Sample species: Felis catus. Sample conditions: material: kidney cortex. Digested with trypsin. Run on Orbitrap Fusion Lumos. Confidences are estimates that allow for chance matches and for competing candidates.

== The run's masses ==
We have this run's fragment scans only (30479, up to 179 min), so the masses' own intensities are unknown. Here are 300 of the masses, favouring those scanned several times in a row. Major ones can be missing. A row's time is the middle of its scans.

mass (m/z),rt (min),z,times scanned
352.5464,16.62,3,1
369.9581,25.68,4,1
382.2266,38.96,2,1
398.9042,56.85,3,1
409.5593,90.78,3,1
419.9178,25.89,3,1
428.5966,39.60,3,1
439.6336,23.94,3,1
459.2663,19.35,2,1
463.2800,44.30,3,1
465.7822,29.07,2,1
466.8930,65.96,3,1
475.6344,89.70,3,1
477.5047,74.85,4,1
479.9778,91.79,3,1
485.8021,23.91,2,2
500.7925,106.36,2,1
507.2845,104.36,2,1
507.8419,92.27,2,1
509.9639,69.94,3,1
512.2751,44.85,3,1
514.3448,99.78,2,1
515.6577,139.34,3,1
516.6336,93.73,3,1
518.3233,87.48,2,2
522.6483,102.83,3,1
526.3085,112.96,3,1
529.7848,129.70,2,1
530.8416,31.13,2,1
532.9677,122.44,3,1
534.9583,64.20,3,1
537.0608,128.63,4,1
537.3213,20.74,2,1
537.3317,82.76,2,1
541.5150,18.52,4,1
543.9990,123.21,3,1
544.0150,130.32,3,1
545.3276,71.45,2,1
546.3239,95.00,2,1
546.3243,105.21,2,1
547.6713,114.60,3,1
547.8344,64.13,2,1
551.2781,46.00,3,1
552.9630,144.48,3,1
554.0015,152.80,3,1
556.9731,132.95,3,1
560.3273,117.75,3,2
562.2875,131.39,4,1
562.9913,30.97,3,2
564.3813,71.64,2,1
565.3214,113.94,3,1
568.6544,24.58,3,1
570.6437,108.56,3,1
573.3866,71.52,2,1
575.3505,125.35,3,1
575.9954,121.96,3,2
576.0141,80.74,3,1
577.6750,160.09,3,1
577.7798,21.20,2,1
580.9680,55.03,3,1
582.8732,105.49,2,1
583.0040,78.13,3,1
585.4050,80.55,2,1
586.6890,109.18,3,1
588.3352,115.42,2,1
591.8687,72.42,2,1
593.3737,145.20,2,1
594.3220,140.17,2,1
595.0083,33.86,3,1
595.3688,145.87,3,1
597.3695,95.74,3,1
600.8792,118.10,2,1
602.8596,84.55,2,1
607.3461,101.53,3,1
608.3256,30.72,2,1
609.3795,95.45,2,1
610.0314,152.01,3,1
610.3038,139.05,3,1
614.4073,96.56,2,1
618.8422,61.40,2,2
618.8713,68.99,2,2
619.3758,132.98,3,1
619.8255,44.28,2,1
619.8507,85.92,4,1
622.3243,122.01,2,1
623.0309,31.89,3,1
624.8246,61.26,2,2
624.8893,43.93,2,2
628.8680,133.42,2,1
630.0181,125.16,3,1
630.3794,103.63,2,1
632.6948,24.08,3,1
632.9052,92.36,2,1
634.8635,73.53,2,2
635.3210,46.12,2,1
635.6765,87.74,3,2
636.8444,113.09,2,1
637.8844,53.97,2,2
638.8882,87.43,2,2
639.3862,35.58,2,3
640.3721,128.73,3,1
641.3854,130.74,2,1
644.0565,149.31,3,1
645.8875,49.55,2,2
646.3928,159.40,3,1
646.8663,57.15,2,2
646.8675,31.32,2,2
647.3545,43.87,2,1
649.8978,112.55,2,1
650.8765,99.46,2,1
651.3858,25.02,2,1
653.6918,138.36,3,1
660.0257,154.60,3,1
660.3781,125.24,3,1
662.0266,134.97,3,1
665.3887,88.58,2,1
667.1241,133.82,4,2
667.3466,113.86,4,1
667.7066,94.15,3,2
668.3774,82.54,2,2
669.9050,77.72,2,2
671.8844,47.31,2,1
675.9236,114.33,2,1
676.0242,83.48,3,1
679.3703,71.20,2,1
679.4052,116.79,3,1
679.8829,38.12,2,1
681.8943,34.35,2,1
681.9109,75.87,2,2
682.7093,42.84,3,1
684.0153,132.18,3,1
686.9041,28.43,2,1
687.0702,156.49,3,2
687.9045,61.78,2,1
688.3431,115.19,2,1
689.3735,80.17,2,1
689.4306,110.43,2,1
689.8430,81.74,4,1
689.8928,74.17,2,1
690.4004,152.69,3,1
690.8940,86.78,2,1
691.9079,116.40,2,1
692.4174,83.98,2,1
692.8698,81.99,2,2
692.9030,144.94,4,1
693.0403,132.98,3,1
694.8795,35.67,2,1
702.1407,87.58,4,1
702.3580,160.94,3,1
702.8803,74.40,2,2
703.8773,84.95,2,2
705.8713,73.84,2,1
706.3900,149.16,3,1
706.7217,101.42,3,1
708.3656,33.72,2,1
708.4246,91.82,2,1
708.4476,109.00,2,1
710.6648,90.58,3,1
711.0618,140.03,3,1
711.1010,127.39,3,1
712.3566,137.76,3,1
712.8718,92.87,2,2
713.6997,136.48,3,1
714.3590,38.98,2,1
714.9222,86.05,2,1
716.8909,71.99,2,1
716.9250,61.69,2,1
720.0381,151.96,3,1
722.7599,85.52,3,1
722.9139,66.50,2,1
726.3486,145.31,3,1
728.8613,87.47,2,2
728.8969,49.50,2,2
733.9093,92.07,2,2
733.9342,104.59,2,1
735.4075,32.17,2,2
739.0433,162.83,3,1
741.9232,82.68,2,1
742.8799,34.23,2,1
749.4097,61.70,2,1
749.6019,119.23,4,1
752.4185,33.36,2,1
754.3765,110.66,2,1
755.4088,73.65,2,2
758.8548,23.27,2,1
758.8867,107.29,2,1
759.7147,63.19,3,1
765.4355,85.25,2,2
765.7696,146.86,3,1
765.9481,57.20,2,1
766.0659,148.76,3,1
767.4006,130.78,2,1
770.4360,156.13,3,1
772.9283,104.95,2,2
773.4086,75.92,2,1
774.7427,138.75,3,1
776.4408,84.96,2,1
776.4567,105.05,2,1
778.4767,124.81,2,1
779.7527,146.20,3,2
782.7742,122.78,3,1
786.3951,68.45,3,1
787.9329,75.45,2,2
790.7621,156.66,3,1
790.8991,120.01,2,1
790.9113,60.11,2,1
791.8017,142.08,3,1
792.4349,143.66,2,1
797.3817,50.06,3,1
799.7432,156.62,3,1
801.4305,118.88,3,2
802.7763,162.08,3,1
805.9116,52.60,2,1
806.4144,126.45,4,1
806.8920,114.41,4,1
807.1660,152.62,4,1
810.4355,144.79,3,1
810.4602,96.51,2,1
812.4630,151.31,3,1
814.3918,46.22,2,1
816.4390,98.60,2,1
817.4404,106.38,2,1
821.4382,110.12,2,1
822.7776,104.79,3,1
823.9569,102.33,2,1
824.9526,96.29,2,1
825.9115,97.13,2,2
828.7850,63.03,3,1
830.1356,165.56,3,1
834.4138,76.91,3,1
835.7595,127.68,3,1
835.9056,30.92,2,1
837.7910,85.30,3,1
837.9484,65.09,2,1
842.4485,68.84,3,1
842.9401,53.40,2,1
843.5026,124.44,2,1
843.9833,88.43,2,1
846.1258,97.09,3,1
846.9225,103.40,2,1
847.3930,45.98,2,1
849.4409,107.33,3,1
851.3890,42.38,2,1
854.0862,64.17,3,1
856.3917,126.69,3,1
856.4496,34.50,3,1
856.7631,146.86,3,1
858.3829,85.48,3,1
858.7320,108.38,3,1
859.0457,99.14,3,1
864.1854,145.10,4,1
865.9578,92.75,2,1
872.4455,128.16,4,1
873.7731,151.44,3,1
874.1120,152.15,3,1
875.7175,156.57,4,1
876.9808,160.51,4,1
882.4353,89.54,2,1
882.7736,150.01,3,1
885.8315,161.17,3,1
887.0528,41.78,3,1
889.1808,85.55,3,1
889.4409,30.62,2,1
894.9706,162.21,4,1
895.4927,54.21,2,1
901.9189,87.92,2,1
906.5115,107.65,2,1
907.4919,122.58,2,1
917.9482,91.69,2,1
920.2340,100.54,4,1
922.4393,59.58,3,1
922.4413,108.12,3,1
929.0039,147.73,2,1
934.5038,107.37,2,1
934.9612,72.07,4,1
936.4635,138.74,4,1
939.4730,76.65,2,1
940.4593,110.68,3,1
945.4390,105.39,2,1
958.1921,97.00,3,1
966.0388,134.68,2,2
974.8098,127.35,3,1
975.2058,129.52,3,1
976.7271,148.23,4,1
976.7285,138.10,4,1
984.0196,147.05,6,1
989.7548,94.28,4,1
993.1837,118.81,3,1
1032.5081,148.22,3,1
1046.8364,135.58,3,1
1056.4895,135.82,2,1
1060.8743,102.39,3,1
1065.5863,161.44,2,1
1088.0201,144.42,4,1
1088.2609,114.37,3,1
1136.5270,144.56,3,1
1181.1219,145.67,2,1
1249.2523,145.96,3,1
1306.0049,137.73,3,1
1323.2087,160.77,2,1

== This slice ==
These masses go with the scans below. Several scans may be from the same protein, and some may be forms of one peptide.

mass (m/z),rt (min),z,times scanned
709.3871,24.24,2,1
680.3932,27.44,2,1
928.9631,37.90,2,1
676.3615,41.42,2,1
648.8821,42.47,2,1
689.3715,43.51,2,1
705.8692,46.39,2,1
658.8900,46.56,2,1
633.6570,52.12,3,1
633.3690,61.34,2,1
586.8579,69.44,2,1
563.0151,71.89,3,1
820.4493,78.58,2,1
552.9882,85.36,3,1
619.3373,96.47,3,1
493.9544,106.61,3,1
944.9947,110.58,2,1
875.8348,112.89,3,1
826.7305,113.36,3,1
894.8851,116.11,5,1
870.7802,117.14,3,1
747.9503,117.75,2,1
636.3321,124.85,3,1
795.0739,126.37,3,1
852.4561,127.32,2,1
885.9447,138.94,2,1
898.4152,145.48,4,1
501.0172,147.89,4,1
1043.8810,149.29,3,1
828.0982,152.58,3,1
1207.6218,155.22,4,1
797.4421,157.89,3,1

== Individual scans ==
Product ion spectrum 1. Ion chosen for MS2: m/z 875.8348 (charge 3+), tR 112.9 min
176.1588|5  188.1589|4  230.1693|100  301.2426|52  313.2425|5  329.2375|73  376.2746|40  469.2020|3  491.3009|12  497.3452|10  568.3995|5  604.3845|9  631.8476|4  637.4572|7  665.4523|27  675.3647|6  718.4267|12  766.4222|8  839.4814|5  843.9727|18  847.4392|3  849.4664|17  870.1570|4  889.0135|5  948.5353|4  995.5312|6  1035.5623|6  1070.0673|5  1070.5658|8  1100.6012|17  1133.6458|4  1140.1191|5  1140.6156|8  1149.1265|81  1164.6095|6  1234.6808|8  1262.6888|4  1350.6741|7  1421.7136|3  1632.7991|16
Assigned peaks: y1 +K[TMT6plex] at 376.2746 | y2 +D at 491.3009 | y3 +L at 604.3845 | y4 +N at 718.4267 | y5 +M at 849.4664 | y6 +V at 948.5353 | y7 +S at 1035.5623 | y8 +E at 1164.6095 | y10 +GE at 1350.6741 | y11 +A at 1421.7136 | y13 +PN at 1632.7991 | y14(2+) +K[TMT6plex] at 995.5312 | y16(2+) +PI at 1100.6012 | y17(2+) +P at 1149.1265 | y17(3+) at 766.4222 | b1 +[TMT6plex]-V at 329.2375 | b5(2+) at 497.3452 | b12(2+) at 839.4814 | b13(2+) +V at 889.0135 | y17-18(2+) at 1140.1191 | y17-17(2+) at 1140.6156 | a1 at 301.2426 | parent-17(3+) at 870.1570 | internal-PNAGE at 469.2020 | internal-PIK[TMT6plex] at 568.3995 | internal-PPIK[TMT6plex] at 665.4523 | tag ion at 230.1693
Peptide: [TMT6plex]-VPPIK[TMT6plex]PNAGEESVMNLDK[TMT6plex] [0.99]
From: Succinate dehydrogenase [ubiquinone] flavoprotein subunit, mitochondrial (SDHA, A0ABI7VTC6)

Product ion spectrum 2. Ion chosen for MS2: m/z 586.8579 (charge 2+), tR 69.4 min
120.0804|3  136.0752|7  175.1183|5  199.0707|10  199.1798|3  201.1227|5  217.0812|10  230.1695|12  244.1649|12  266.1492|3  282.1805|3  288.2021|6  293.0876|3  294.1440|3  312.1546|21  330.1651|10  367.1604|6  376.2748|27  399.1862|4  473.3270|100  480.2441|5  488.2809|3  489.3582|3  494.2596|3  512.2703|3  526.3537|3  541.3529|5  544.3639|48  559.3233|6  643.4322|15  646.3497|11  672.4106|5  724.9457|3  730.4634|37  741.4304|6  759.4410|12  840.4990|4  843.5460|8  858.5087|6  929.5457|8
Assigned peaks: y1 +K[TMT6plex] at 376.2748 | y2 +P at 473.3270 | y3 +A at 544.3639 | y4 +V at 643.4322 | y5 +S at 730.4634 | y6 +L at 843.5460 | b2 +ES at 217.0812 | b3 +L at 330.1651 | y3-18 at 526.3537 | b2-18 at 199.0707 | b3-18 at 312.1546 | b5-18 at 512.2703 | internal-SL at 201.1227 | tag ion at 230.1695
Peptide: ESLLSVAPK[TMT6plex] [0.99]
From: 4-aminobutyrate aminotransferase, mitochondrial (ABAT, A0ABI7WQ92)

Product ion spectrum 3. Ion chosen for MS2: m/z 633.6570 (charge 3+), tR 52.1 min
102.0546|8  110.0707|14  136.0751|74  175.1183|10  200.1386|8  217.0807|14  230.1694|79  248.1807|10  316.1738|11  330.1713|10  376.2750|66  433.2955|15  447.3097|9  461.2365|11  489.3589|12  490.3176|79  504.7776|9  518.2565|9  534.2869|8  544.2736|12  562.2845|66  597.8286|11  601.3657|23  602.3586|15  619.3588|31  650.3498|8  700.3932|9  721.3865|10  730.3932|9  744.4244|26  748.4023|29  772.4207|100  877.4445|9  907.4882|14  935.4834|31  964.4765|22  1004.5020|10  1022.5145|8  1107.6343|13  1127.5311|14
Assigned peaks: y1 +K[TMT6plex] at 376.2750 | y2 +N at 490.3176 | y3 +E at 619.3588 | y4 +E at 748.4023 | y5 +E at 877.4445 | y6 +S at 964.4765 | y7 +Y at 1127.5311 | b2 +[TMT6plex]-AC[Carbamidomethyl] at 461.2365 | b3 +T at 562.2845 | b5 +PL at 772.4207 | b6 +Y at 935.4834 | b7 +S at 1022.5145 | y4-18 at 730.3932 | b3-18 at 544.2736 | b7-18 at 1004.5020 | a3 at 534.2869 | a5 at 744.4244 | a6 at 907.4882 | internal-SE at 217.0807 | Imm-E at 102.0546 | Imm-Y at 136.0751 | tag ion at 230.1694
Peptide: [TMT6plex]-AC[Carbamidomethyl]TPLYSEEENK[TMT6plex] [0.99]
From: acetyl-CoA carboxylase (ACACB, A0ABI8AE72)

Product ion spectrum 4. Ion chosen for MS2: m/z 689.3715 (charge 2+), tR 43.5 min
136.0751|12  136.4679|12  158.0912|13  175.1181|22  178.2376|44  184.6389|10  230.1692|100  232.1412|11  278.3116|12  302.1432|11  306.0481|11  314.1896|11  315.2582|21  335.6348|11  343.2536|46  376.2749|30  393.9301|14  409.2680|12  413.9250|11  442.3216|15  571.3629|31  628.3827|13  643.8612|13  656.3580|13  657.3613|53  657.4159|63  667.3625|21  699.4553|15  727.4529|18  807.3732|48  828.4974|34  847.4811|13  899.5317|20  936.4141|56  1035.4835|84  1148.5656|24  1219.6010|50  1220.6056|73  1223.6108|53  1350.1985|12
Assigned peaks: y1 +R at 175.1181 | y2 +G at 232.1412 | y8 at 807.3732 | y9 +E at 936.4141 | y10 +V at 1035.4835 | b1 +[TMT6plex]-L at 343.2536 | b2 +V at 442.3216 | b3 +E at 571.3629 | b4 +G at 628.3827 | b5 +V at 727.4529 | b6 +T at 828.4974 | b7 +A at 899.5317 | y1-17 at 158.0912 | y3-17 at 302.1432 | a1 at 315.2582 | a5 at 699.4553 | tag ion at 230.1692
Peptide: [TMT6plex]-LVEGVTAC[Carbamidomethyl]SGR [0.99]
From: SRCR domain-containing protein (CD163, A0ABI7XY34)

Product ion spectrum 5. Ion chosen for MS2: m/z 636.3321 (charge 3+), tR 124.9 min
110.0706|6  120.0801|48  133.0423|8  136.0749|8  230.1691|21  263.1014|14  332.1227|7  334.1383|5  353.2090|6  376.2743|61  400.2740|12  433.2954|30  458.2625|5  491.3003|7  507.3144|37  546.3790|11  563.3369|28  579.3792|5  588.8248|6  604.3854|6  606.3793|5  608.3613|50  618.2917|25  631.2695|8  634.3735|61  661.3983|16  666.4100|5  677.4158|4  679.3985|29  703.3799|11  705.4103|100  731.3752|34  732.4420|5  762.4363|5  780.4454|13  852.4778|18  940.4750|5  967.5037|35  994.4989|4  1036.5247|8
Assigned peaks: y1 +K[TMT6plex] at 376.2743 | y2 +M at 507.3144 | y3 +T at 608.3613 | y4 +A at 679.3985 | y5 +T at 780.4454 | y6 +C[Carbamidomethyl] at 940.4750 | b2 +[TMT6plex]-GL at 400.2740 | b3 +Y at 563.3369 | b4 +A at 634.3735 | b5 +A at 705.4103 | b6 +F at 852.4778 | b7 +D at 967.5037 | y5-18 at 762.4363 | a4 at 606.3793 | a5 at 677.4158 | internal-FD at 263.1014 | internal-AFD at 334.1383 | Imm-F at 120.0801 | Imm-C(cam) at 133.0423 | Imm-Y at 136.0749 | tag ion at 230.1691
Peptide: [TMT6plex]-GLYAAFDC[Carbamidomethyl]TATMK[TMT6plex] [0.99]
From: pyruvate carboxylase (PC, A0ABI8ASF2)

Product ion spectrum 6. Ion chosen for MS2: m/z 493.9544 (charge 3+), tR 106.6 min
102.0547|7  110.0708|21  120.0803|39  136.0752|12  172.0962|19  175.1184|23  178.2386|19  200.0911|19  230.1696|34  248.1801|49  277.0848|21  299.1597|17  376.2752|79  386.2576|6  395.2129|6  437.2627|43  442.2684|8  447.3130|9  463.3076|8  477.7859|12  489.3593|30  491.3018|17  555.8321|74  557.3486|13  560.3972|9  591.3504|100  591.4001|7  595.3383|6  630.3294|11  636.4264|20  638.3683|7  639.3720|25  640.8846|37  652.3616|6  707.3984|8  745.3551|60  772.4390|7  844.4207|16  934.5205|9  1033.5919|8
Assigned peaks: y1 +K[TMT6plex] at 376.2752 | y2 +I at 489.3593 | y3 +F at 636.4264 | b2 +[TMT6plex]-GV at 386.2576 | b4 +ED at 630.3294 | b5 +D at 745.3551 | b6 +V at 844.4207 | Imm-E at 102.0547 | Imm-F at 120.0803 | tag ion at 230.1696
Peptide: [TMT6plex]-GVEDDVFIK[TMT6plex] [0.99]
From: P-type domain-containing protein (MGAM, A0ABI7Z024)

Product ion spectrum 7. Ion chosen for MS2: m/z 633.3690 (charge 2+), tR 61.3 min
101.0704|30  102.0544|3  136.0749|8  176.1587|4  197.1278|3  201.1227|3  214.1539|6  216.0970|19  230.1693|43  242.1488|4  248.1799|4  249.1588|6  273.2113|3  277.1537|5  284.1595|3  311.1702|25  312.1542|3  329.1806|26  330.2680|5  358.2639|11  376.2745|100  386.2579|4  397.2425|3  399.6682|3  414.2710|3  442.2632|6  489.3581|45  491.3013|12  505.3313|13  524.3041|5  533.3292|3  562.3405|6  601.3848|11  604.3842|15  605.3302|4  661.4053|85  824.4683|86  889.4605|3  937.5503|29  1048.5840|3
Assigned peaks: y1 +K[TMT6plex] at 376.2745 | y2 +L at 489.3581 | y3 +D at 604.3842 | y4 +G at 661.4053 | y5 +Y at 824.4683 | y6 +L at 937.5503 | b2 +IS at 201.1227 | b3 +Q at 329.1806 | b4 +L at 442.2632 | b5 +Y at 605.3302 | y1-18 at 358.2639 | y7-17 at 1048.5840 | y7-18(2+) at 524.3041 | b3-18 at 311.1702 | b3-17 at 312.1542 | a4 at 414.2710 | internal-QL-28 at 214.1539 | internal-SQ at 216.0970 | internal-QL at 242.1488 | internal-LY-28 at 249.1588 | internal-LY at 277.1537 | Imm-Q at 101.0704 | Imm-Y at 136.0749 | tag ion at 230.1693
Peptide: ISQLYGDLK[TMT6plex] [0.99]
From: Succinate dehydrogenase [ubiquinone] flavoprotein subunit, mitochondrial (SDHA, A0ABI7VTC6)

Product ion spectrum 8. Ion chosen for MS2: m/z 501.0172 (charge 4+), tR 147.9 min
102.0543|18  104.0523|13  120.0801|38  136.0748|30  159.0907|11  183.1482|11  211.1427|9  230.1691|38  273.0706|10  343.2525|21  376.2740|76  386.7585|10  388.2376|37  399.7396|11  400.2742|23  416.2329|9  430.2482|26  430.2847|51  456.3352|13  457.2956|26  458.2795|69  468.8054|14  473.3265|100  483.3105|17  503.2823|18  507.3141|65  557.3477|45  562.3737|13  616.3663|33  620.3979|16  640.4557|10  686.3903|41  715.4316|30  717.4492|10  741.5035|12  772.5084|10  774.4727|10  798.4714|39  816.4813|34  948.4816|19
Assigned peaks: y1 +K[TMT6plex] at 376.2740 | y2 +M at 507.3141 | y3 +L at 620.3979 | y4 +P at 717.4492 | y5 +G at 774.4727 | b1 +[TMT6plex]-I at 343.2525 | b2 +D at 458.2795 | b3 +V at 557.3477 | b4 +E at 686.3903 | b6 +FD at 948.4816 | a2 at 430.2847 | internal-PL-28 at 183.1482 | internal-PL at 211.1427 | Imm-E at 102.0543 | Imm-M at 104.0523 | Imm-F at 120.0801 | Imm-Y at 136.0748 | tag ion at 230.1691
Peptide: [TMT6plex]-IDVEFDYDGPLMK[TMT6plex] isolated at M+1 [0.99]
From: 4-aminobutyrate aminotransferase, mitochondrial (ABAT, A0ABI7WQ92)

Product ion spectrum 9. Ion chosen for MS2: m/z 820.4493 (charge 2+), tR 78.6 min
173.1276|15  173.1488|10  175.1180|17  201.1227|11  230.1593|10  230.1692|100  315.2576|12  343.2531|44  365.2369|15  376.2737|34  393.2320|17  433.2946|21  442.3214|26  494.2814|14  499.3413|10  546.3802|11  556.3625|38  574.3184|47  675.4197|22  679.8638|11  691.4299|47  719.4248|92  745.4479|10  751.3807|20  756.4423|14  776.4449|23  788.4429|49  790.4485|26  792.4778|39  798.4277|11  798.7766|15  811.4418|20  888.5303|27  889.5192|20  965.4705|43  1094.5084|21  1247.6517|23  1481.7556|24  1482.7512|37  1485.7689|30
Assigned peaks: y1 +K[TMT6plex] at 376.2737 | y2 +G at 433.2946 | y3 +L at 546.3802 | y4 +E at 675.4197 | y5 +D at 790.4485 | y6 +V at 889.5192 | y10 at 1247.6517 | b1 +[TMT6plex]-Y at 393.2320 | b2 +T at 494.2814 | b5 +GAE at 751.3807 | b7 +VD at 965.4705 | b8 +E at 1094.5084 | a1 at 365.2369 | parent-18(2+) at 811.4418 | tag ion at 230.1692
Peptide: [TMT6plex]-YTGAEVDELGK[TMT6plex] [0.99]
From: Phosphatidylethanolamine-binding protein 1 (PEBP1, A0ABI7Z938)

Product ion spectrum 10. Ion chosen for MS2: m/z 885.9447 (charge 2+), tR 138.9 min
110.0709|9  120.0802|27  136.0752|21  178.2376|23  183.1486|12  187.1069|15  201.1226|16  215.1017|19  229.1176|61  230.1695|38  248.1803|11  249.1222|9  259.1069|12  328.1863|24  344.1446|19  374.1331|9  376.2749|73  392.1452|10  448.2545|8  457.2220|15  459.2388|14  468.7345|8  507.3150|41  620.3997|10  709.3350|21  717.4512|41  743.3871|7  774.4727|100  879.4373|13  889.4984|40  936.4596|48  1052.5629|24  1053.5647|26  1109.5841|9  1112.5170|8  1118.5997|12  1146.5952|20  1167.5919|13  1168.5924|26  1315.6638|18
Assigned peaks: y1 +K[TMT6plex] at 376.2749 | y2 +M at 507.3150 | y3 +L at 620.3997 | y4 +P at 717.4512 | y5 +G at 774.4727 | y6 +D at 889.4984 | y7 +Y at 1052.5629 | y8 +D at 1167.5919 | b2 +ID at 229.1176 | b3 +V at 328.1863 | a2 at 201.1226 | internal-DV-28 at 187.1069 | internal-DV at 215.1017 | internal-DVE at 344.1446 | internal-EFD-18 at 374.1331 | internal-EFD at 392.1452 | Imm-F at 120.0802 | Imm-Y at 136.0752 | tag ion at 230.1695 | y7 iso1 at 1053.5647
Peptide: IDVEFDYDGPLMK[TMT6plex] [0.99]
From: 4-aminobutyrate aminotransferase, mitochondrial (ABAT, A0ABI7WQ92)

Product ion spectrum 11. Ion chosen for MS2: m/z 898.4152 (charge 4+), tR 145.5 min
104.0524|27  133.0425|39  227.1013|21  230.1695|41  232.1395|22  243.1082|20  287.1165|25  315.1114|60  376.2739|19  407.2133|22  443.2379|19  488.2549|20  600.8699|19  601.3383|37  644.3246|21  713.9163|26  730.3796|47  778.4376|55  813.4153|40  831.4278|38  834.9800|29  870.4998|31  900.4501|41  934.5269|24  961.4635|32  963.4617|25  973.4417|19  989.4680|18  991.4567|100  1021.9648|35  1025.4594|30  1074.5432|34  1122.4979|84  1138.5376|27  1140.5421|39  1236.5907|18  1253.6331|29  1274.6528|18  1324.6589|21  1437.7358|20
Assigned peaks: y2 +GR at 232.1395 | y6 at 644.3246 | y9 +SFM[Oxidation] at 1025.4594 | y10 +L at 1138.5376 | b2 +[TMT6plex]-EE at 488.2549 | b3 +L at 601.3383 | b4 +E at 730.3796 | b5 +T at 831.4278 | b6 +C[Carbamidomethyl] at 991.4567 | b7 +M at 1122.4979 | y9-64 at 961.4635 | y10-64 at 1074.5432 | y12-64 at 1274.6528 | b5-18 at 813.4153 | b6-18 at 973.4417 | a6 at 963.4617 | internal-PGC[Carbamidomethyl] at 315.1114 | Imm-M at 104.0524 | Imm-C(cam) at 133.0425 | tag ion at 230.1695
Peptide: [TMT6plex]-EELETC[Carbamidomethyl]MINQAPGC[Carbamidomethyl]PEYSILSFM[Oxidation]GAFHGR isolated at M+1 [0.85]; else other [0.15]
From: 4-aminobutyrate aminotransferase, mitochondrial (ABAT, A0ABI7WQ92)

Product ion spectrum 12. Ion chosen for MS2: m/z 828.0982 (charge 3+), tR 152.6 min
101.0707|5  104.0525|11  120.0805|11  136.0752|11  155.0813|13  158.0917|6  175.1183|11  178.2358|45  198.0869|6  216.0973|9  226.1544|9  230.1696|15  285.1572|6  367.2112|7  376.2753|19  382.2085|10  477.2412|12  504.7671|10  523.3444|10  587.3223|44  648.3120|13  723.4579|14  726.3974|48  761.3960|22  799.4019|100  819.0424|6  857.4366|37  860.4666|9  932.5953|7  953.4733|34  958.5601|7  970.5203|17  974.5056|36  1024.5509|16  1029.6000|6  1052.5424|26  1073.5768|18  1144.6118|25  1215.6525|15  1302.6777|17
Assigned peaks: y1 +R at 175.1183 | y5 at 648.3120 | y6 +I at 761.3960 | y7 +V at 860.4666 | y8 +N at 974.5056 | y9 +V at 1073.5768 | y10 +A at 1144.6118 | y11 +A at 1215.6525 | y12 +S at 1302.6777 | b3 +[TMT6plex]-LED at 587.3223 | b5 +PD at 799.4019 | b7 +PG at 953.4733 | b8 +V at 1052.5424 | y1-17 at 158.0917 | a8 at 1024.5509 | internal-PG at 155.0813 | internal-QS-18 at 198.0869 | internal-QS at 216.0973 | internal-GVQ at 285.1572 | internal-PGVQ at 382.2085 | Imm-Q at 101.0707 | tag ion at 230.1696
Peptide: [TMT6plex]-LEDPDPGVQSAAVNVIC[Carbamidomethyl]ELAR [0.99]
From: AP-3 complex subunit delta domain-containing protein (AP3D1, A0ABI8AS10)

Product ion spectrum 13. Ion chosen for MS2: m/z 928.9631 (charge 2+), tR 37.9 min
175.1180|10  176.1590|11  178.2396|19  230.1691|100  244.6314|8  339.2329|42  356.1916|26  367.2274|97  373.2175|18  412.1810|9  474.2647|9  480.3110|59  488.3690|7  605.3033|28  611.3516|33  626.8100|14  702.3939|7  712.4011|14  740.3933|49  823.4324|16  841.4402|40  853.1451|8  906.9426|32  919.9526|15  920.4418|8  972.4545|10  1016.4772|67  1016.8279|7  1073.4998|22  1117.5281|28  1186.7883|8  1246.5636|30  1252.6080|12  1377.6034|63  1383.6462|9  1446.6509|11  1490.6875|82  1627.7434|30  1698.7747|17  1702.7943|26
Assigned peaks: y1 +R at 175.1180 | y3 +PT at 373.2175 | y4 +T at 474.2647 | y5 +M at 605.3033 | y9 at 1016.4772 | y10 +T at 1117.5281 | y11 +E at 1246.5636 | y12 +M at 1377.6034 | y13 +L at 1490.6875 | b1 +[TMT6plex]-H at 367.2274 | b2 +L at 480.3110 | b3 +M at 611.3516 | b4 +E at 740.3933 | b5 +T at 841.4402 | b9 at 1252.6080 | b9(2+) at 626.8100 | b10 +M at 1383.6462 | y3-17 at 356.1916 | b5-18 at 823.4324 | a1 at 339.2329 | a4 at 712.4011 | parent-18(2+) at 919.9526 | parent-17(2+) at 920.4418 | internal-PANE at 412.1810 | tag ion at 230.1691
Peptide: [TMT6plex]-HLMETPANEMTPTR [0.99]
From: Cytosol aminopeptidase (LAP3, A0ABI7ZFA4)

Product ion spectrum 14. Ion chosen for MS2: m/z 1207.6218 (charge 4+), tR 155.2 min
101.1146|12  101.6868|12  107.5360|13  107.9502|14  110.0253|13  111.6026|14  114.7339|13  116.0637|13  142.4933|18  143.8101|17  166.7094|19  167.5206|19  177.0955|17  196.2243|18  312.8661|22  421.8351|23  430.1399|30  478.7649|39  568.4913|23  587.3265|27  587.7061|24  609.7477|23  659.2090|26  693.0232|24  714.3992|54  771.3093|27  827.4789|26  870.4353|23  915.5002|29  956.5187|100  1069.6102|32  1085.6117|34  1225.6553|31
Assigned peaks: y11(2+) at 915.5002 | y15(2+) at 1085.6117 | b4 at 714.3992 | b5 +L at 827.4789 | b6 +E at 956.5187 | b7 +I at 1069.6102 | b9-18 at 1225.6553 | internal-DPC[Carbamidomethyl]G at 430.1399
Peptide: [TMT6plex]-QIQDLEISSVEVDPC[Carbamidomethyl]GDAQAAAEGAVLGLYEYDDLK[TMT6plex]QK[TMT6plex] isolated at M+2 [0.55]; else other [0.45]
From: Cytosol aminopeptidase (LAP3, A0ABI7ZFA4), if the peptide is right

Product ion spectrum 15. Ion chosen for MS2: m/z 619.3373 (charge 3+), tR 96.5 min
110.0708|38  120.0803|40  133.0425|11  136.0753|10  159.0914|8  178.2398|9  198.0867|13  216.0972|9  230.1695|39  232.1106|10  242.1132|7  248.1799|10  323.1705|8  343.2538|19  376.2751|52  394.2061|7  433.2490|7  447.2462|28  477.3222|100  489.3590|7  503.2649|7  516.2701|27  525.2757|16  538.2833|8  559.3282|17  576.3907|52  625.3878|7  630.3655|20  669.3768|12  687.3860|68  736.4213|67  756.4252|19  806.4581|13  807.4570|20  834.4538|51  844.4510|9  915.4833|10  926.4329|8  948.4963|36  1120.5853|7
Assigned peaks: y1 +K[TMT6plex] at 376.2751 | y2 +T at 477.3222 | y3 +V at 576.3907 | y4 +C[Carbamidomethyl] at 736.4213 | y5 +A at 807.4570 | b1 +[TMT6plex]-L at 343.2538 | b3 +SE at 559.3282 | b4 +A at 630.3655 | b5 +G at 687.3860 | b6 +F at 834.4538 | b7 +N at 948.4963 | b9 +TA at 1120.5853 | y7-17(2+) at 503.2649 | b5-18 at 669.3768 | a6 at 806.4581 | internal-NT-18 at 198.0867 | internal-NT at 216.0972 | Imm-F at 120.0803 | Imm-C(cam) at 133.0425 | tag ion at 230.1695
Peptide: [TMT6plex]-LSEAGFNTAC[Carbamidomethyl]VTK[TMT6plex] [0.99]
From: Succinate dehydrogenase [ubiquinone] flavoprotein subunit, mitochondrial (SDHA, A0ABI7VTC6)

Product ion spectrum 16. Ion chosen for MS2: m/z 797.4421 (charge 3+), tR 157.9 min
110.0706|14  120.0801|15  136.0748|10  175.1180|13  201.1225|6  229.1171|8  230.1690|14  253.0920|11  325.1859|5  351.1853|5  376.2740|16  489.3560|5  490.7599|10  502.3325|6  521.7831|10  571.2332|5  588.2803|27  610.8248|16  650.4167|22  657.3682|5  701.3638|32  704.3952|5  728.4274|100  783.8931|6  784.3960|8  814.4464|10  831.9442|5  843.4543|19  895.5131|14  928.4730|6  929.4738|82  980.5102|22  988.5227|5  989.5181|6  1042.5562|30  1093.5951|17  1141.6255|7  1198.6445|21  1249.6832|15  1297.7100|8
Assigned peaks: y1 +R at 175.1180 | y4 +TLL at 502.3325 | y6 +PE at 728.4274 | y7 +D at 843.4543 | y8 +H at 980.5102 | y8(2+) at 490.7599 | y9 +L at 1093.5951 | y11 +GV at 1249.6832 | b3 +[TMT6plex]-DQD at 588.2803 | b4 +I at 701.3638 | b5 +L at 814.4464 | b6 +D at 929.4738 | b7 +L at 1042.5562 | b8 +V at 1141.6255 | b9 +G at 1198.6445 | b10 +V at 1297.7100 | b13(2+) +LHD at 831.9442 | internal-DI-28 at 201.1225 | internal-DI at 229.1171 | internal-HD at 253.0920 | Imm-H at 110.0706 | tag ion at 230.1690
Peptide: [TMT6plex]-DQDILDLVGVLHDPETLLR [0.99]
From: Porphobilinogen deaminase (HMBS, D3W810)

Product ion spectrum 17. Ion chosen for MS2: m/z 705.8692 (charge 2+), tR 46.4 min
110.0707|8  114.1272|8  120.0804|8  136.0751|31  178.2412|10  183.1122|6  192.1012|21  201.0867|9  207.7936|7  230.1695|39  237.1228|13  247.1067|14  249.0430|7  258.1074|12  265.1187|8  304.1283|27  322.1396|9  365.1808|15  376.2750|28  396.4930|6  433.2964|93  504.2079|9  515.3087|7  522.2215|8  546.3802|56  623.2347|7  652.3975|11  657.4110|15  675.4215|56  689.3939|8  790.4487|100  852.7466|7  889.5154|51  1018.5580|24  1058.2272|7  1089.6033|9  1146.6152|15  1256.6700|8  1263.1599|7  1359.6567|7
Against scan 9, this peptide measures about 229.16 Da lighter. Shared peaks include scan 9's y1, y2, y3, y4, y5 and y6. Moved by the same mass: scan 9's b2 to 265.1187, b5 to 522.2215.
Assigned peaks: y1 +K[TMT6plex] at 376.2750 | y2 +G at 433.2964 | y3 +L at 546.3802 | y4 +E at 675.4215 | y5 +D at 790.4487 | y6 +V at 889.5154 | y7 +E at 1018.5580 | y8 +A at 1089.6033 | y9 +G at 1146.6152 | b2 +YT at 265.1187 | b3 +G at 322.1396 | b5 +AE at 522.2215 | y4-18 at 657.4110 | b2-18 at 247.1067 | b3-18 at 304.1283 | b5-18 at 504.2079 | a2 at 237.1228 | internal-AE at 201.0867 | internal-GAE at 258.1074 | Imm-Y at 136.0751 | tag ion at 230.1695
Peptide: YTGAEVDELGK[TMT6plex] [0.99]
From: Phosphatidylethanolamine-binding protein 1 (PEBP1, A0ABI7Z938)

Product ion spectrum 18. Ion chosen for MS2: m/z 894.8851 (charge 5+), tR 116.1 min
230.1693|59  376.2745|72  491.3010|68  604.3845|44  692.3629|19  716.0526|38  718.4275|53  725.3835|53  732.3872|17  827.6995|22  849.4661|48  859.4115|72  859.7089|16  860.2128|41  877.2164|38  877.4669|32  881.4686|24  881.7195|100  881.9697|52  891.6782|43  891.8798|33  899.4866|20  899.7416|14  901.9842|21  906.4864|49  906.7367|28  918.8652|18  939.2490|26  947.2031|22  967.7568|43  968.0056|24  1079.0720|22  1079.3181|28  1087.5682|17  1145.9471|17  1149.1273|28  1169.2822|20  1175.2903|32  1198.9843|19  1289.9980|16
Relative to scan 1, the neutral mass is about 1844.91 Da heavier. The peaks in common include that scan's y1, y2, y3, y4, y5 and y17(2+).
Assigned peaks: y1 +K[TMT6plex] at 376.2745 | y2 +D at 491.3010 | y3 +L at 604.3845 | y4 +N at 718.4275 | y5 +M at 849.4661 | y17(2+) at 1149.1273 | b5 at 732.3872 | b14(2+) at 859.4115 | b15(3+) +K[TMT6plex] at 692.3629 | b16(2+) +V at 1087.5682 | b16(3+) at 725.3835 | b26(3+) at 1145.9471 | tag ion at 230.1693
Peptide: [TMT6plex]-AC[Carbamidomethyl]ALSIAESC[Carbamidomethyl]RPGDK[TMT6plex]VPPIK[TMT6plex]PNAGEESVMNLDK[TMT6plex] [0.90]
From: Succinate dehydrogenase [ubiquinone] flavoprotein subunit, mitochondrial (SDHA, A0ABI7VTC6)

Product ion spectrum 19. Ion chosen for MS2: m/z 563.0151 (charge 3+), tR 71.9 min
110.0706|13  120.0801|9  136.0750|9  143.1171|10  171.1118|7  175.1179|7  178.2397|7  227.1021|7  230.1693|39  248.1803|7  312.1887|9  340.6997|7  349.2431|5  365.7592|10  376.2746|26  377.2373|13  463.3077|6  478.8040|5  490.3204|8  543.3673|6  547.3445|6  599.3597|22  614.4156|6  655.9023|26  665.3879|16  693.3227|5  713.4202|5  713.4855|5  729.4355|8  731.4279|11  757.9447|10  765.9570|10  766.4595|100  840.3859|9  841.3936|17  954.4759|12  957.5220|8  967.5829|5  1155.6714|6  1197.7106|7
Assigned peaks: y1 +K[TMT6plex] at 376.2746 | y4(2+) +VVR at 365.7592 | y6(2+) +PE at 478.8040 | y9 +GPS at 1197.7106 | y9(2+) at 599.3597 | y10(2+) +I at 655.9023 | b1 +[TMT6plex]-F at 377.2373 | b2 +I at 490.3204 | b3 +G at 547.3445 | b5 +PS at 731.4279 | b7 +PE at 957.5220 | y3-17 at 614.4156 | y4-17 at 713.4855 | b5-18 at 713.4202 | a1 at 349.2431 | Imm-F at 120.0801 | tag ion at 230.1693
Peptide: [TMT6plex]-FIGPSPEVVRK[TMT6plex] [0.99]
From: pyruvate carboxylase (PC, A0ABI8ASF2)

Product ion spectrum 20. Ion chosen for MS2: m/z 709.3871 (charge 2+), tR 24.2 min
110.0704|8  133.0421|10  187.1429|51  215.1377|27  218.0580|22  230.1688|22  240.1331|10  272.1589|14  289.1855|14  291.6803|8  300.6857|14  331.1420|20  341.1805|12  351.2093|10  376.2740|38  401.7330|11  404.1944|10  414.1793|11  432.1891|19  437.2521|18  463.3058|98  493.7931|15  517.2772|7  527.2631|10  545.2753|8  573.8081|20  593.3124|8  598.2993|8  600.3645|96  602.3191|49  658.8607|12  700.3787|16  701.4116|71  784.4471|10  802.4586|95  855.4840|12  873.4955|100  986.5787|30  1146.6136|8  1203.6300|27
Assigned peaks: y1 +K[TMT6plex] at 376.2740 | y2 +S at 463.3058 | y3 +H at 600.3645 | y4 +T at 701.4116 | y5 +T at 802.4586 | y5(2+) at 401.7330 | y6 +A at 873.4955 | y6(2+) at 437.2521 | y7 +L at 986.5787 | y7(2+) at 493.7931 | y8 +C[Carbamidomethyl] at 1146.6136 | y8(2+) at 573.8081 | y9 +G at 1203.6300 | y9(2+) at 602.3191 | y10(2+) +L at 658.8607 | b2 +TL at 215.1377 | b3 +G at 272.1589 | b4 +C[Carbamidomethyl] at 432.1891 | b5 +L at 545.2753 | y5-18 at 784.4471 | y6-18 at 855.4840 | y9-18(2+) at 593.3124 | b4-18 at 414.1793 | b5-18 at 527.2631 | b6-18 at 598.2993 | a2 at 187.1429 | a4 at 404.1944 | a5 at 517.2772 | parent-18(2+) at 700.3787 | internal-GC[Carbamidomethyl] at 218.0580 | internal-LGC[Carbamidomethyl] at 331.1420 | Imm-H at 110.0704 | Imm-C(cam) at 133.0421 | tag ion at 230.1688
Peptide: TLGC[Carbamidomethyl]LATTHSK[TMT6plex] [0.99]
From: 4-aminobutyrate aminotransferase, mitochondrial (ABAT, A0ABI7WQ92)

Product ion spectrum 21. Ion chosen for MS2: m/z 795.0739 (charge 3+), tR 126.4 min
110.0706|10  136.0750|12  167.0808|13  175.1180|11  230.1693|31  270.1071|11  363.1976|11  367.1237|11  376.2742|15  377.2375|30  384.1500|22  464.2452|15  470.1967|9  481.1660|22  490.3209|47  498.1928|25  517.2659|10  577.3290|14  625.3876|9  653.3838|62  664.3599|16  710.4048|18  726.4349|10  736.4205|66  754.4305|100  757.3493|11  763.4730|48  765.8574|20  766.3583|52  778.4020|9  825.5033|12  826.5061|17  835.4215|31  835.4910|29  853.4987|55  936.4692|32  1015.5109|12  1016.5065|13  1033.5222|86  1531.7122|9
Assigned peaks: y1 +R at 175.1180 | y3 +TS at 363.1976 | y4 +T at 464.2452 | y5 +L at 577.3290 | y6 +S at 664.3599 | y7 +N at 778.4020 | y8 +G at 835.4215 | y9 +T at 936.4692 | y10 +P at 1033.5222 | y10(2+) at 517.2659 | y15(2+) at 765.8574 | b1 +[TMT6plex]-F at 377.2375 | b2 +L at 490.3209 | b3 +Y at 653.3838 | b4 +T at 754.4305 | b5 +V at 853.4987 | y10-18 at 1015.5109 | y15-17(2+) at 757.3493 | b4-18 at 736.4205 | b5-18 at 835.4910 | a3 at 625.3876 | a4 at 726.4349 | a5 at 825.5033 | internal-PN[Deamidated]G at 270.1071 | internal-PN[Deamidated]GN at 384.1500 | internal-PN[Deamidated]GNN at 498.1928 | Imm-Y at 136.0750 | tag ion at 230.1693 | y10-18 iso1 at 1016.5065
Peptide: [TMT6plex]-FLYTVPN[Deamidated]GNNPTGNSLTTSR [0.65]; else [TMT6plex]-FLYTVPNGNN[Deamidated]PTGNSLTTSR [0.20]; else [TMT6plex]-FLYTVPNGN[Deamidated]NPTGNSLTTSR [0.15]
Positional isomers that this scan does not fully resolve.
From: Aminotransferase class I/classII large domain-containing protein (AADAT, A0ABI7WUM6)

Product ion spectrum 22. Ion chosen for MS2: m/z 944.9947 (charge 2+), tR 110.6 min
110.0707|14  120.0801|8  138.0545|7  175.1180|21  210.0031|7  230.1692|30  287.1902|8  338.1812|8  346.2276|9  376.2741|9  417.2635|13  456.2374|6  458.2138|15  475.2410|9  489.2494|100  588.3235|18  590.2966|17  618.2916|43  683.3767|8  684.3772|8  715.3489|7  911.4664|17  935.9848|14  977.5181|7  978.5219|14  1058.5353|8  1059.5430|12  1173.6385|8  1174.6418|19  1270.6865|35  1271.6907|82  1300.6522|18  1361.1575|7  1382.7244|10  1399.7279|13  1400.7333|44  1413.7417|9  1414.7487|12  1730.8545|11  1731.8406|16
Assigned peaks: y1 +R at 175.1180 | y2 +Y at 338.1812 | y3 +H at 475.2410 | y4 +I at 588.3235 | y7 +FLE at 977.5181 | y9 +PV at 1173.6385 | y10 +P at 1270.6865 | y11 +E at 1399.7279 | b1 +[TMT6plex]-G at 287.1902 | b3 +SD at 489.2494 | b4 +E at 618.2916 | b5 +P at 715.3489 | b7 +PV at 911.4664 | b8 +F at 1058.5353 | b10 +LE at 1300.6522 | b11 +I at 1413.7417 | y3-17 at 458.2138 | y11-17 at 1382.7244 | a2 at 346.2276 | a4 at 590.2966 | parent-17(2+) at 935.9848 | internal-PPVFLE at 683.3767 | Imm-H at 110.0707 | Imm-F at 120.0801 | tag ion at 230.1692 | internal-PPVFLE iso1 at 684.3772 | y7 iso1 at 978.5219 | b8 iso1 at 1059.5430 | y9 iso1 at 1174.6418 | y10 iso1 at 1271.6907 | y11 iso1 at 1400.7333 | b11 iso1 at 1414.7487
Peptide: [TMT6plex]-GSDEPPVFLEIHYR isolated at M+1 [0.99]
From: Cytosol aminopeptidase (LAP3, A0ABI7ZFA4)

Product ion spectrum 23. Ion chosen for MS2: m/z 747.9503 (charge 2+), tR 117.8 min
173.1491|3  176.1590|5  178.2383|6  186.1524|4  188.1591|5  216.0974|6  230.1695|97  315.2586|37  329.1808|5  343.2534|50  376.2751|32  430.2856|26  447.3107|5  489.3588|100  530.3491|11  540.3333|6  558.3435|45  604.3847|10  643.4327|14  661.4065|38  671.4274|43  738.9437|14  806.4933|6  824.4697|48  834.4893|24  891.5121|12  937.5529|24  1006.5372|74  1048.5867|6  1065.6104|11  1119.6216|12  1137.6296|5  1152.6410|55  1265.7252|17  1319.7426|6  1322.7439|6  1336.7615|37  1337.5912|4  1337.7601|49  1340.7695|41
Compared with scan 7, the neutral mass is about 229.16 Da heavier. Recurring here: that scan's y1, y2, y3, y4, y5 and y6. Moved by the same mass: that scan's b2 to 430.2856, b3 to 558.3435, b4 to 671.4274, b5 to 834.4893.
Assigned peaks: y1 +K[TMT6plex] at 376.2751 | y2 +L at 489.3588 | y3 +D at 604.3847 | y4 +G at 661.4065 | y5 +Y at 824.4697 | y6 +L at 937.5529 | y7 +Q at 1065.6104 | y8 +S at 1152.6410 | b1 +[TMT6plex]-I at 343.2534 | b2 +S at 430.2856 | b3 +Q at 558.3435 | b4 +L at 671.4274 | b5 +Y at 834.4893 | b6 +G at 891.5121 | b7 +D at 1006.5372 | b8 +L at 1119.6216 | y7-17 at 1048.5867 | b3-18 at 540.3333 | a1 at 315.2586 | a3 at 530.3491 | a4 at 643.4327 | a5 at 806.4933 | parent-18(2+) at 738.9437 | internal-SQ at 216.0974 | internal-SQL at 329.1808 | tag ion at 230.1695
Peptide: [TMT6plex]-ISQLYGDLK[TMT6plex] [0.99]
From: Succinate dehydrogenase [ubiquinone] flavoprotein subunit, mitochondrial (SDHA, A0ABI7VTC6)

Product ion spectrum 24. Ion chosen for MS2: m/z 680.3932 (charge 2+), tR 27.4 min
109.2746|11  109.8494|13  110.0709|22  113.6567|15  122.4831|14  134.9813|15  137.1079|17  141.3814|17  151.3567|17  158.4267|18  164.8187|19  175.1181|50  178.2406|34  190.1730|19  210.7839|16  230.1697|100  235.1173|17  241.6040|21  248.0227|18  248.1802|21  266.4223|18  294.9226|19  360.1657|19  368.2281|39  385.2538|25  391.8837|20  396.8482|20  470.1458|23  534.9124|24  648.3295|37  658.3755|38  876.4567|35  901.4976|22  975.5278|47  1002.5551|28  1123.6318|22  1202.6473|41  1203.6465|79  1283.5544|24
Assigned peaks: y1 +R at 175.1181 | y3 +PI at 385.2538 | y9 at 901.4976 | y10 +T at 1002.5551 | b7 at 876.4567 | b8 +V at 975.5278 | y3-17 at 368.2281 | tag ion at 230.1697
Peptide: [TMT6plex]-QTTTGSAVPIR [0.99]
From: acetyl-CoA carboxylase (ACACB, A0ABI8AE72)

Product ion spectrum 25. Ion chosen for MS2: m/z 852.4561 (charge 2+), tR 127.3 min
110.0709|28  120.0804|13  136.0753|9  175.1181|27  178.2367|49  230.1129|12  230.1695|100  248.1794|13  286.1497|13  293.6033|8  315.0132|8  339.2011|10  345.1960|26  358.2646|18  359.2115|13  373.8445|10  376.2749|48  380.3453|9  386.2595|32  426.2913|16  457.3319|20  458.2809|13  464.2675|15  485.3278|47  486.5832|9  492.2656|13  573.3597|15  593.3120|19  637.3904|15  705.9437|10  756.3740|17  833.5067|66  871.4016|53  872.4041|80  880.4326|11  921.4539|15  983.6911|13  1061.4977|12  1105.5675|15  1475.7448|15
Assigned peaks: y1 +K[TMT6plex] at 376.2749 | y3 +NF at 637.3904 | y5 +PV at 833.5067 | b1 +[TMT6plex]-D at 345.1960 | b2 +F at 492.2656 | b3 +T at 593.3120 | b4 +Y at 756.3740 | b5 +D at 871.4016 | y1-18 at 358.2646 | a2 at 464.2675 | Imm-F at 120.0804 | Imm-Y at 136.0753 | tag ion at 230.1695
Peptide: [TMT6plex]-DFTYDPVNFK[TMT6plex] [0.99]
From: P-type domain-containing protein (MGAM, A0ABI7Z024)

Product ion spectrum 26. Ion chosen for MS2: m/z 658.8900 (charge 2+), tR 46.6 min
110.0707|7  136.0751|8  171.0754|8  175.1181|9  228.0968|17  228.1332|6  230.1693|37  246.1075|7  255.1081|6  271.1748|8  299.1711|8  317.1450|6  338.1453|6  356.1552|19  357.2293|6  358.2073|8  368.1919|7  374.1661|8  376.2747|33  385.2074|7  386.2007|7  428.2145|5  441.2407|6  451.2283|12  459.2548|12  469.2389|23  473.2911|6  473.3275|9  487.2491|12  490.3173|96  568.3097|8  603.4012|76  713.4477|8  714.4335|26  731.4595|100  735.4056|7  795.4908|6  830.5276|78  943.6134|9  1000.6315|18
Assigned peaks: y1 +K[TMT6plex] at 376.2747 | y2 +N at 490.3173 | y3 +I at 603.4012 | y4 +Q at 731.4595 | y5 +V at 830.5276 | y6 +L at 943.6134 | y7 +G at 1000.6315 | b3 +TSG at 246.1075 | b4 +A at 317.1450 | b5 +G at 374.1661 | b6 +L at 487.2491 | y2-17 at 473.2911 | y4-18 at 713.4477 | y4-17 at 714.4335 | b2-18 at 171.0754 | b3-18 at 228.0968 | b5-18 at 356.1552 | b6-18 at 469.2389 | b7-18 at 568.3097 | a6 at 459.2548 | internal-VQ at 228.1332 | internal-GAGL at 299.1711 | tag ion at 230.1693
Peptide: TSGAGLVQINK[TMT6plex] [0.99]
From: MRH domain-containing protein (M6PR, A0ABI7ZR65)

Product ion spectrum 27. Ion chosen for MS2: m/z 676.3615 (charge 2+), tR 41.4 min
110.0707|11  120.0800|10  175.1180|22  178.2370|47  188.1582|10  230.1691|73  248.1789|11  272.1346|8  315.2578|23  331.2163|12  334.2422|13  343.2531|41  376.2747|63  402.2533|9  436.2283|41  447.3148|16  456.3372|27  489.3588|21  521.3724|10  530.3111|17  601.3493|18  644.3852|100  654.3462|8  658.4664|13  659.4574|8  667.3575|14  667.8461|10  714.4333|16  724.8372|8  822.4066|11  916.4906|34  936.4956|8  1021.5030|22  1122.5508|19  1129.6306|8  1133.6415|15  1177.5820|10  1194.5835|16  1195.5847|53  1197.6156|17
Assigned peaks: y1 +R at 175.1180 | y3 +FN at 436.2283 | y7 at 822.4066 | y9 +AQ at 1021.5030 | b1 +[TMT6plex]-T at 331.2163 | b2 +A at 402.2533 | b3 +Q at 530.3111 | b4 +A at 601.3493 | b5 +I at 714.4333 | b7 +SD at 916.4906 | y2-17 at 272.1346 | parent-18(2+) at 667.3575 | parent-17(2+) at 667.8461 | Imm-F at 120.0800 | tag ion at 230.1691
Peptide: [TMT6plex]-TAQAISDFNR [0.99]
From: acetyl-CoA carboxylase (ACACB, A0ABI8AE72)

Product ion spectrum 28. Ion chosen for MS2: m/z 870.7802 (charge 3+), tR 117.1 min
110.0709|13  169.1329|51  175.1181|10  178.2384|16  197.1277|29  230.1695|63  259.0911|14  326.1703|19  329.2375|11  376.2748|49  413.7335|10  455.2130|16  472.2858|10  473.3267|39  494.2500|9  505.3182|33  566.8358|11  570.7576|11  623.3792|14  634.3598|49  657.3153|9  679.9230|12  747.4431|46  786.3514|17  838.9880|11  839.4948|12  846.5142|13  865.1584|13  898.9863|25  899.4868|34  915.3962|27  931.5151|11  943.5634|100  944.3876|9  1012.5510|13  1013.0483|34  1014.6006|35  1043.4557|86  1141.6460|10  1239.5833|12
Assigned peaks: y1 +K[TMT6plex] at 376.2748 | y2 +E at 505.3182 | y3 +E at 634.3598 | y4 +L at 747.4431 | y5 +V at 846.5142 | y6 +P at 943.5634 | y6(2+) at 472.2858 | y7 +A at 1014.6006 | b4 at 494.2500 | b5 +Y at 657.3153 | b6 +E at 786.3514 | b7 +E at 915.3962 | b8 +Q at 1043.4557 | b9(2+) +P at 570.7576 | b10 +V at 1239.5833 | internal-PV-28 at 169.1329 | internal-PV at 197.1277 | internal-EE at 259.0911 | internal-PVE at 326.1703 | internal-PVEE at 455.2130 | Imm-H at 110.0709 | tag ion at 230.1695
Peptide: VWAHYEEQPVEEVAPVLEEK[TMT6plex] [0.99]
From: Staphylococcal nuclease domain-containing protein (SND1, A0ABI7WSD9)

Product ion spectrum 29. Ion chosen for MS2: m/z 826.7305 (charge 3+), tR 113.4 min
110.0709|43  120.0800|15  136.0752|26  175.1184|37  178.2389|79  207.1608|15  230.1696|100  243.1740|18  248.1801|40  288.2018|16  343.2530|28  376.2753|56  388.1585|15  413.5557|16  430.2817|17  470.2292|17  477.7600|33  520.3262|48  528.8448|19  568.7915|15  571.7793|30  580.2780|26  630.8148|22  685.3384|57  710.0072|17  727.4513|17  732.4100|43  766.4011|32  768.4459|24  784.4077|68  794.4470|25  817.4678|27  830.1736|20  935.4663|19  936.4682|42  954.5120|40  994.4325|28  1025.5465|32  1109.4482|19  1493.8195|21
Assigned peaks: y1 +R at 175.1184 | y8 at 994.4325 | b3 +[TMT6plex]-YYE at 685.3384 | b4 +V at 784.4077 | b6 +LG at 954.5120 | b7 +A at 1025.5465 | b4-18 at 766.4011 | Imm-Y at 136.0752 | tag ion at 230.1696
Peptide: [TMT6plex]-YYEVLGAAATTDYNNNQEGR [0.90]
From: Large proline-rich protein BAG6 (BAG6, A0ABI7ZFA7)

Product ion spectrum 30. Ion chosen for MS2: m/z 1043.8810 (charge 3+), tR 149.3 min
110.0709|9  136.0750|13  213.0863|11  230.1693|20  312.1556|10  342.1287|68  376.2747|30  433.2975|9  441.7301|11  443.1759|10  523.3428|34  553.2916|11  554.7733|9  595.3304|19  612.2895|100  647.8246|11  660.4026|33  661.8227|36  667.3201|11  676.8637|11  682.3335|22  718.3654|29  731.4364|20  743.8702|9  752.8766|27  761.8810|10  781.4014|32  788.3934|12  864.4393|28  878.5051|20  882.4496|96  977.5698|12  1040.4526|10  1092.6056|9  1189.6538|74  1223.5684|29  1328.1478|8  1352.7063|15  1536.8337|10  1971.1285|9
Assigned peaks: y1 +K[TMT6plex] at 376.2747 | y2 +F at 523.3428 | y3 +H at 660.4026 | y4 +A at 731.4364 | y5 +F at 878.5051 | y6 +V at 977.5698 | y7 +D at 1092.6056 | y8 +P at 1189.6538 | y8(2+) at 595.3304 | y9 +Y at 1352.7063 | y9(2+) at 676.8637 | y11 +AI at 1536.8337 | b3 +[TMT6plex]-HGE at 553.2916 | b4 +E at 682.3335 | b5 +V at 781.4014 | b6 +T at 882.4496 | b6(2+) at 441.7301 | b8(2+) +PE at 554.7733 | b9 +D at 1223.5684 | b9(2+) at 612.2895 | b10(2+) +V at 661.8227 | b11(2+) +L at 718.3654 | b12(2+) +S at 761.8810 | b6-18 at 864.4393 | b12-18(2+) at 752.8766 | b13-18(2+) at 788.3934 | internal-PD at 213.0863 | internal-PDV at 312.1556 | internal-PED at 342.1287 | internal-TPED at 443.1759 | internal-PDVFAH at 667.3201 | Imm-H at 110.0709 | Imm-Y at 136.0750 | tag ion at 230.1693
Peptide: [TMT6plex]-HGEEVTPEDVLSAAIYPDVFAHFK[TMT6plex] [0.99]
From: pyruvate carboxylase (PC, A0ABI8ASF2)

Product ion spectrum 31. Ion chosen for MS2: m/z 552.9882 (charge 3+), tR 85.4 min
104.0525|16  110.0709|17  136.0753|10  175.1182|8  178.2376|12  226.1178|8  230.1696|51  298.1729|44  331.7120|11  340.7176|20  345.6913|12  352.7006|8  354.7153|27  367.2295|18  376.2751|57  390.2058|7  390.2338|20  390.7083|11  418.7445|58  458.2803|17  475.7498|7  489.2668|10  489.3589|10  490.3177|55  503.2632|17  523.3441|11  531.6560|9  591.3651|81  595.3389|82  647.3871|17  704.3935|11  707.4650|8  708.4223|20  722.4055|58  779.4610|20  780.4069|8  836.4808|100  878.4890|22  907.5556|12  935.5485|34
Assigned peaks: y1 +K[TMT6plex] at 376.2751 | y2 +N at 490.3177 | y3 +T at 591.3651 | y4 +M at 722.4055 | y6 +GV at 878.4890 | b1 +[TMT6plex]-H at 367.2295 | b3 +LD at 595.3389 | b3(2+) at 298.1729 | b4 +I at 708.4223 | b4(2+) at 354.7153 | b5 +A at 779.4610 | b5(2+) at 390.2338 | b6 +G at 836.4808 | b6(2+) at 418.7445 | b7 +V at 935.5485 | y4-18 at 704.3935 | y4-18(2+) at 352.7006 | a7 at 907.5556 | Imm-M at 104.0525 | Imm-H at 110.0709 | tag ion at 230.1696
Peptide: [TMT6plex]-HLDIAGVMTNK[TMT6plex] [0.99]
From: Cytosol aminopeptidase (LAP3, A0ABI7ZFA4)

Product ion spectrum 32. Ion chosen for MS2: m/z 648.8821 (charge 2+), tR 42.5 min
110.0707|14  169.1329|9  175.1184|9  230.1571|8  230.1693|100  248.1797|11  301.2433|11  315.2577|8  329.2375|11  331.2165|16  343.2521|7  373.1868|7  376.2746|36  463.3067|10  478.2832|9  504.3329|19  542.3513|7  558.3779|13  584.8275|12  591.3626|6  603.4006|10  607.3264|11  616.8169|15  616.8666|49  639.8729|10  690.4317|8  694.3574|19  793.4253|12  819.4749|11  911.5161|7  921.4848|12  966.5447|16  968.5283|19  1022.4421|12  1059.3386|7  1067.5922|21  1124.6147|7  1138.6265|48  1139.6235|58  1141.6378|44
Assigned peaks: y1 +K[TMT6plex] at 376.2746 | y2 +Q at 504.3329 | y3 +V at 603.4006 | y5 +SE at 819.4749 | y6 +F at 966.5447 | b1 +[TMT6plex]-T at 331.2165 | b2 +F at 478.2832 | b4 +SE at 694.3574 | b5 +V at 793.4253 | b6 +Q at 921.4848 | parent-18(2+) at 639.8729 | tag ion at 230.1693
Peptide: [TMT6plex]-TFSEVQK[TMT6plex] [0.95]; else [TMT6plex]-TFESVQK[TMT6plex] [0.05]
The peaks leave doubt about the order of one residue pair.
From: Mitochondrial poly(A) polymerase (MTPAP, A0ABI7XKH5)

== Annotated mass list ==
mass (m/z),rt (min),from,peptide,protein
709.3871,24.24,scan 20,TLGC[Carbamidomethyl]LATTHSK[TMT6plex],ABAT
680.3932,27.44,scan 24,[TMT6plex]-QTTTGSAVPIR,ACACB
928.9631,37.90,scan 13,[TMT6plex]-HLMETPANEMTPTR,LAP3
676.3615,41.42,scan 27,[TMT6plex]-TAQAISDFNR,ACACB
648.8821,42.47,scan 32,[TMT6plex]-TFSEVQK[TMT6plex],MTPAP
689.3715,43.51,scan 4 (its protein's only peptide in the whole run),[TMT6plex]-LVEGVTAC[Carbamidomethyl]SGR,CD163 (rests on one peptide)
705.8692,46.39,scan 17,YTGAEVDELGK[TMT6plex],PEBP1
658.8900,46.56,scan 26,TSGAGLVQINK[TMT6plex],M6PR
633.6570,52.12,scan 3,[TMT6plex]-AC[Carbamidomethyl]TPLYSEEENK[TMT6plex],ACACB
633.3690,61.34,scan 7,ISQLYGDLK[TMT6plex],SDHA
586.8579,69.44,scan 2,ESLLSVAPK[TMT6plex],ABAT
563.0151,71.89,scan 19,[TMT6plex]-FIGPSPEVVRK[TMT6plex],pyruvate carboxylase (A0ABI8ASF2)
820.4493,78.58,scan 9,[TMT6plex]-YTGAEVDELGK[TMT6plex],PEBP1
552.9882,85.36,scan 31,[TMT6plex]-HLDIAGVMTNK[TMT6plex],LAP3
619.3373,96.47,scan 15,[TMT6plex]-LSEAGFNTAC[Carbamidomethyl]VTK[TMT6plex],SDHA
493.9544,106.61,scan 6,[TMT6plex]-GVEDDVFIK[TMT6plex],MGAM
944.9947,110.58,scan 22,[TMT6plex]-GSDEPPVFLEIHYR isolated at M+1,LAP3
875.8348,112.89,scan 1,[TMT6plex]-VPPIK[TMT6plex]PNAGEESVMNLDK[TMT6plex],SDHA
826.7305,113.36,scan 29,[TMT6plex]-YYEVLGAAATTDYNNNQEGR,BAG6
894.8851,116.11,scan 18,[TMT6plex]-AC[Carbamidomethyl]ALSIAESC[Carbamidomethyl]RPGDK[TMT6plex]VPPIK[TMT6plex]PNAGEESVMNLDK[TMT6plex],SDHA
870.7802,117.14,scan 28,VWAHYEEQPVEEVAPVLEEK[TMT6plex],SND1
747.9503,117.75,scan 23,[TMT6plex]-ISQLYGDLK[TMT6plex],SDHA
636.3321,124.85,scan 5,[TMT6plex]-GLYAAFDC[Carbamidomethyl]TATMK[TMT6plex],pyruvate carboxylase (A0ABI8ASF2)
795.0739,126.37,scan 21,[TMT6plex]-FLYTVPN[Deamidated]GNNPTGNSLTTSR (site uncertain),AADAT
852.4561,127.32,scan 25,[TMT6plex]-DFTYDPVNFK[TMT6plex],MGAM
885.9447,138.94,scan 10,IDVEFDYDGPLMK[TMT6plex],ABAT
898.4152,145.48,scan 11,[TMT6plex]-EELETC[Carbamidomethyl]MINQAPGC[Carbamidomethyl]PEYSILSFM[Oxidation]GAFHGR isolated at M+1,ABAT
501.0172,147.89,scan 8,[TMT6plex]-IDVEFDYDGPLMK[TMT6plex] isolated at M+1,ABAT
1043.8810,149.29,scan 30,[TMT6plex]-HGEEVTPEDVLSAAIYPDVFAHFK[TMT6plex],pyruvate carboxylase (A0ABI8ASF2)
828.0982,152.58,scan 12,[TMT6plex]-LEDPDPGVQSAAVNVIC[Carbamidomethyl]ELAR,AP3D1
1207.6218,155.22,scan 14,[TMT6plex]-QIQDLEISSVEVDPC[Carbamidomethyl]GDAQAAAEGAVLGLYEYDDLK[TMT6plex]QK[TMT6plex] isolated at M+2 (uncertain),"LAP3, if the peptide is right"
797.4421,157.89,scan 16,[TMT6plex]-DQDILDLVGVLHDPETLLR,HMBS

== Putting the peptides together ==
- Scans 1, 7, 15, 18 and 23: 4 peptides of Succinate dehydrogenase [ubiquinone] flavoprotein subunit, mitochondrial (SDHA, A0ABI7VTC6). These scans cover residues 92-104, 478-510 and 551-559 of its 676 residues.
- Scans 2, 8, 10, 11 and 20: 4 peptides of 4-aminobutyrate aminotransferase, mitochondrial (ABAT, A0ABI7WQ92). These scans cover residues 35-47, 145-153 and 192-231 of its 500 residues.
- Scans 3, 24 and 27: 3 peptides of acetyl-CoA carboxylase (ACACB, A0ABI8AE72). These scans cover residues 1400-1411, 1636-1646 and 2135-2144 of its 2456 residues.
- Scans 5, 19 and 30: 3 peptides of pyruvate carboxylase (PC, A0ABI8ASF2). These scans cover residues 203-213, 908-920 and 1063-1086 of its 1243 residues.
- Scans 6 and 25: 2 peptides of P-type domain-containing protein (MGAM, A0ABI7Z024). These scans cover residues 387-396 and 1299-1307 of its 1824 residues.
- Scans 13, 22 and 31: 3 peptides of Cytosol aminopeptidase (LAP3, A0ABI7ZFA4). These scans cover residues 201-214, 254-267 and 479-489 of its 519 residues. Scan 14 may belong here too.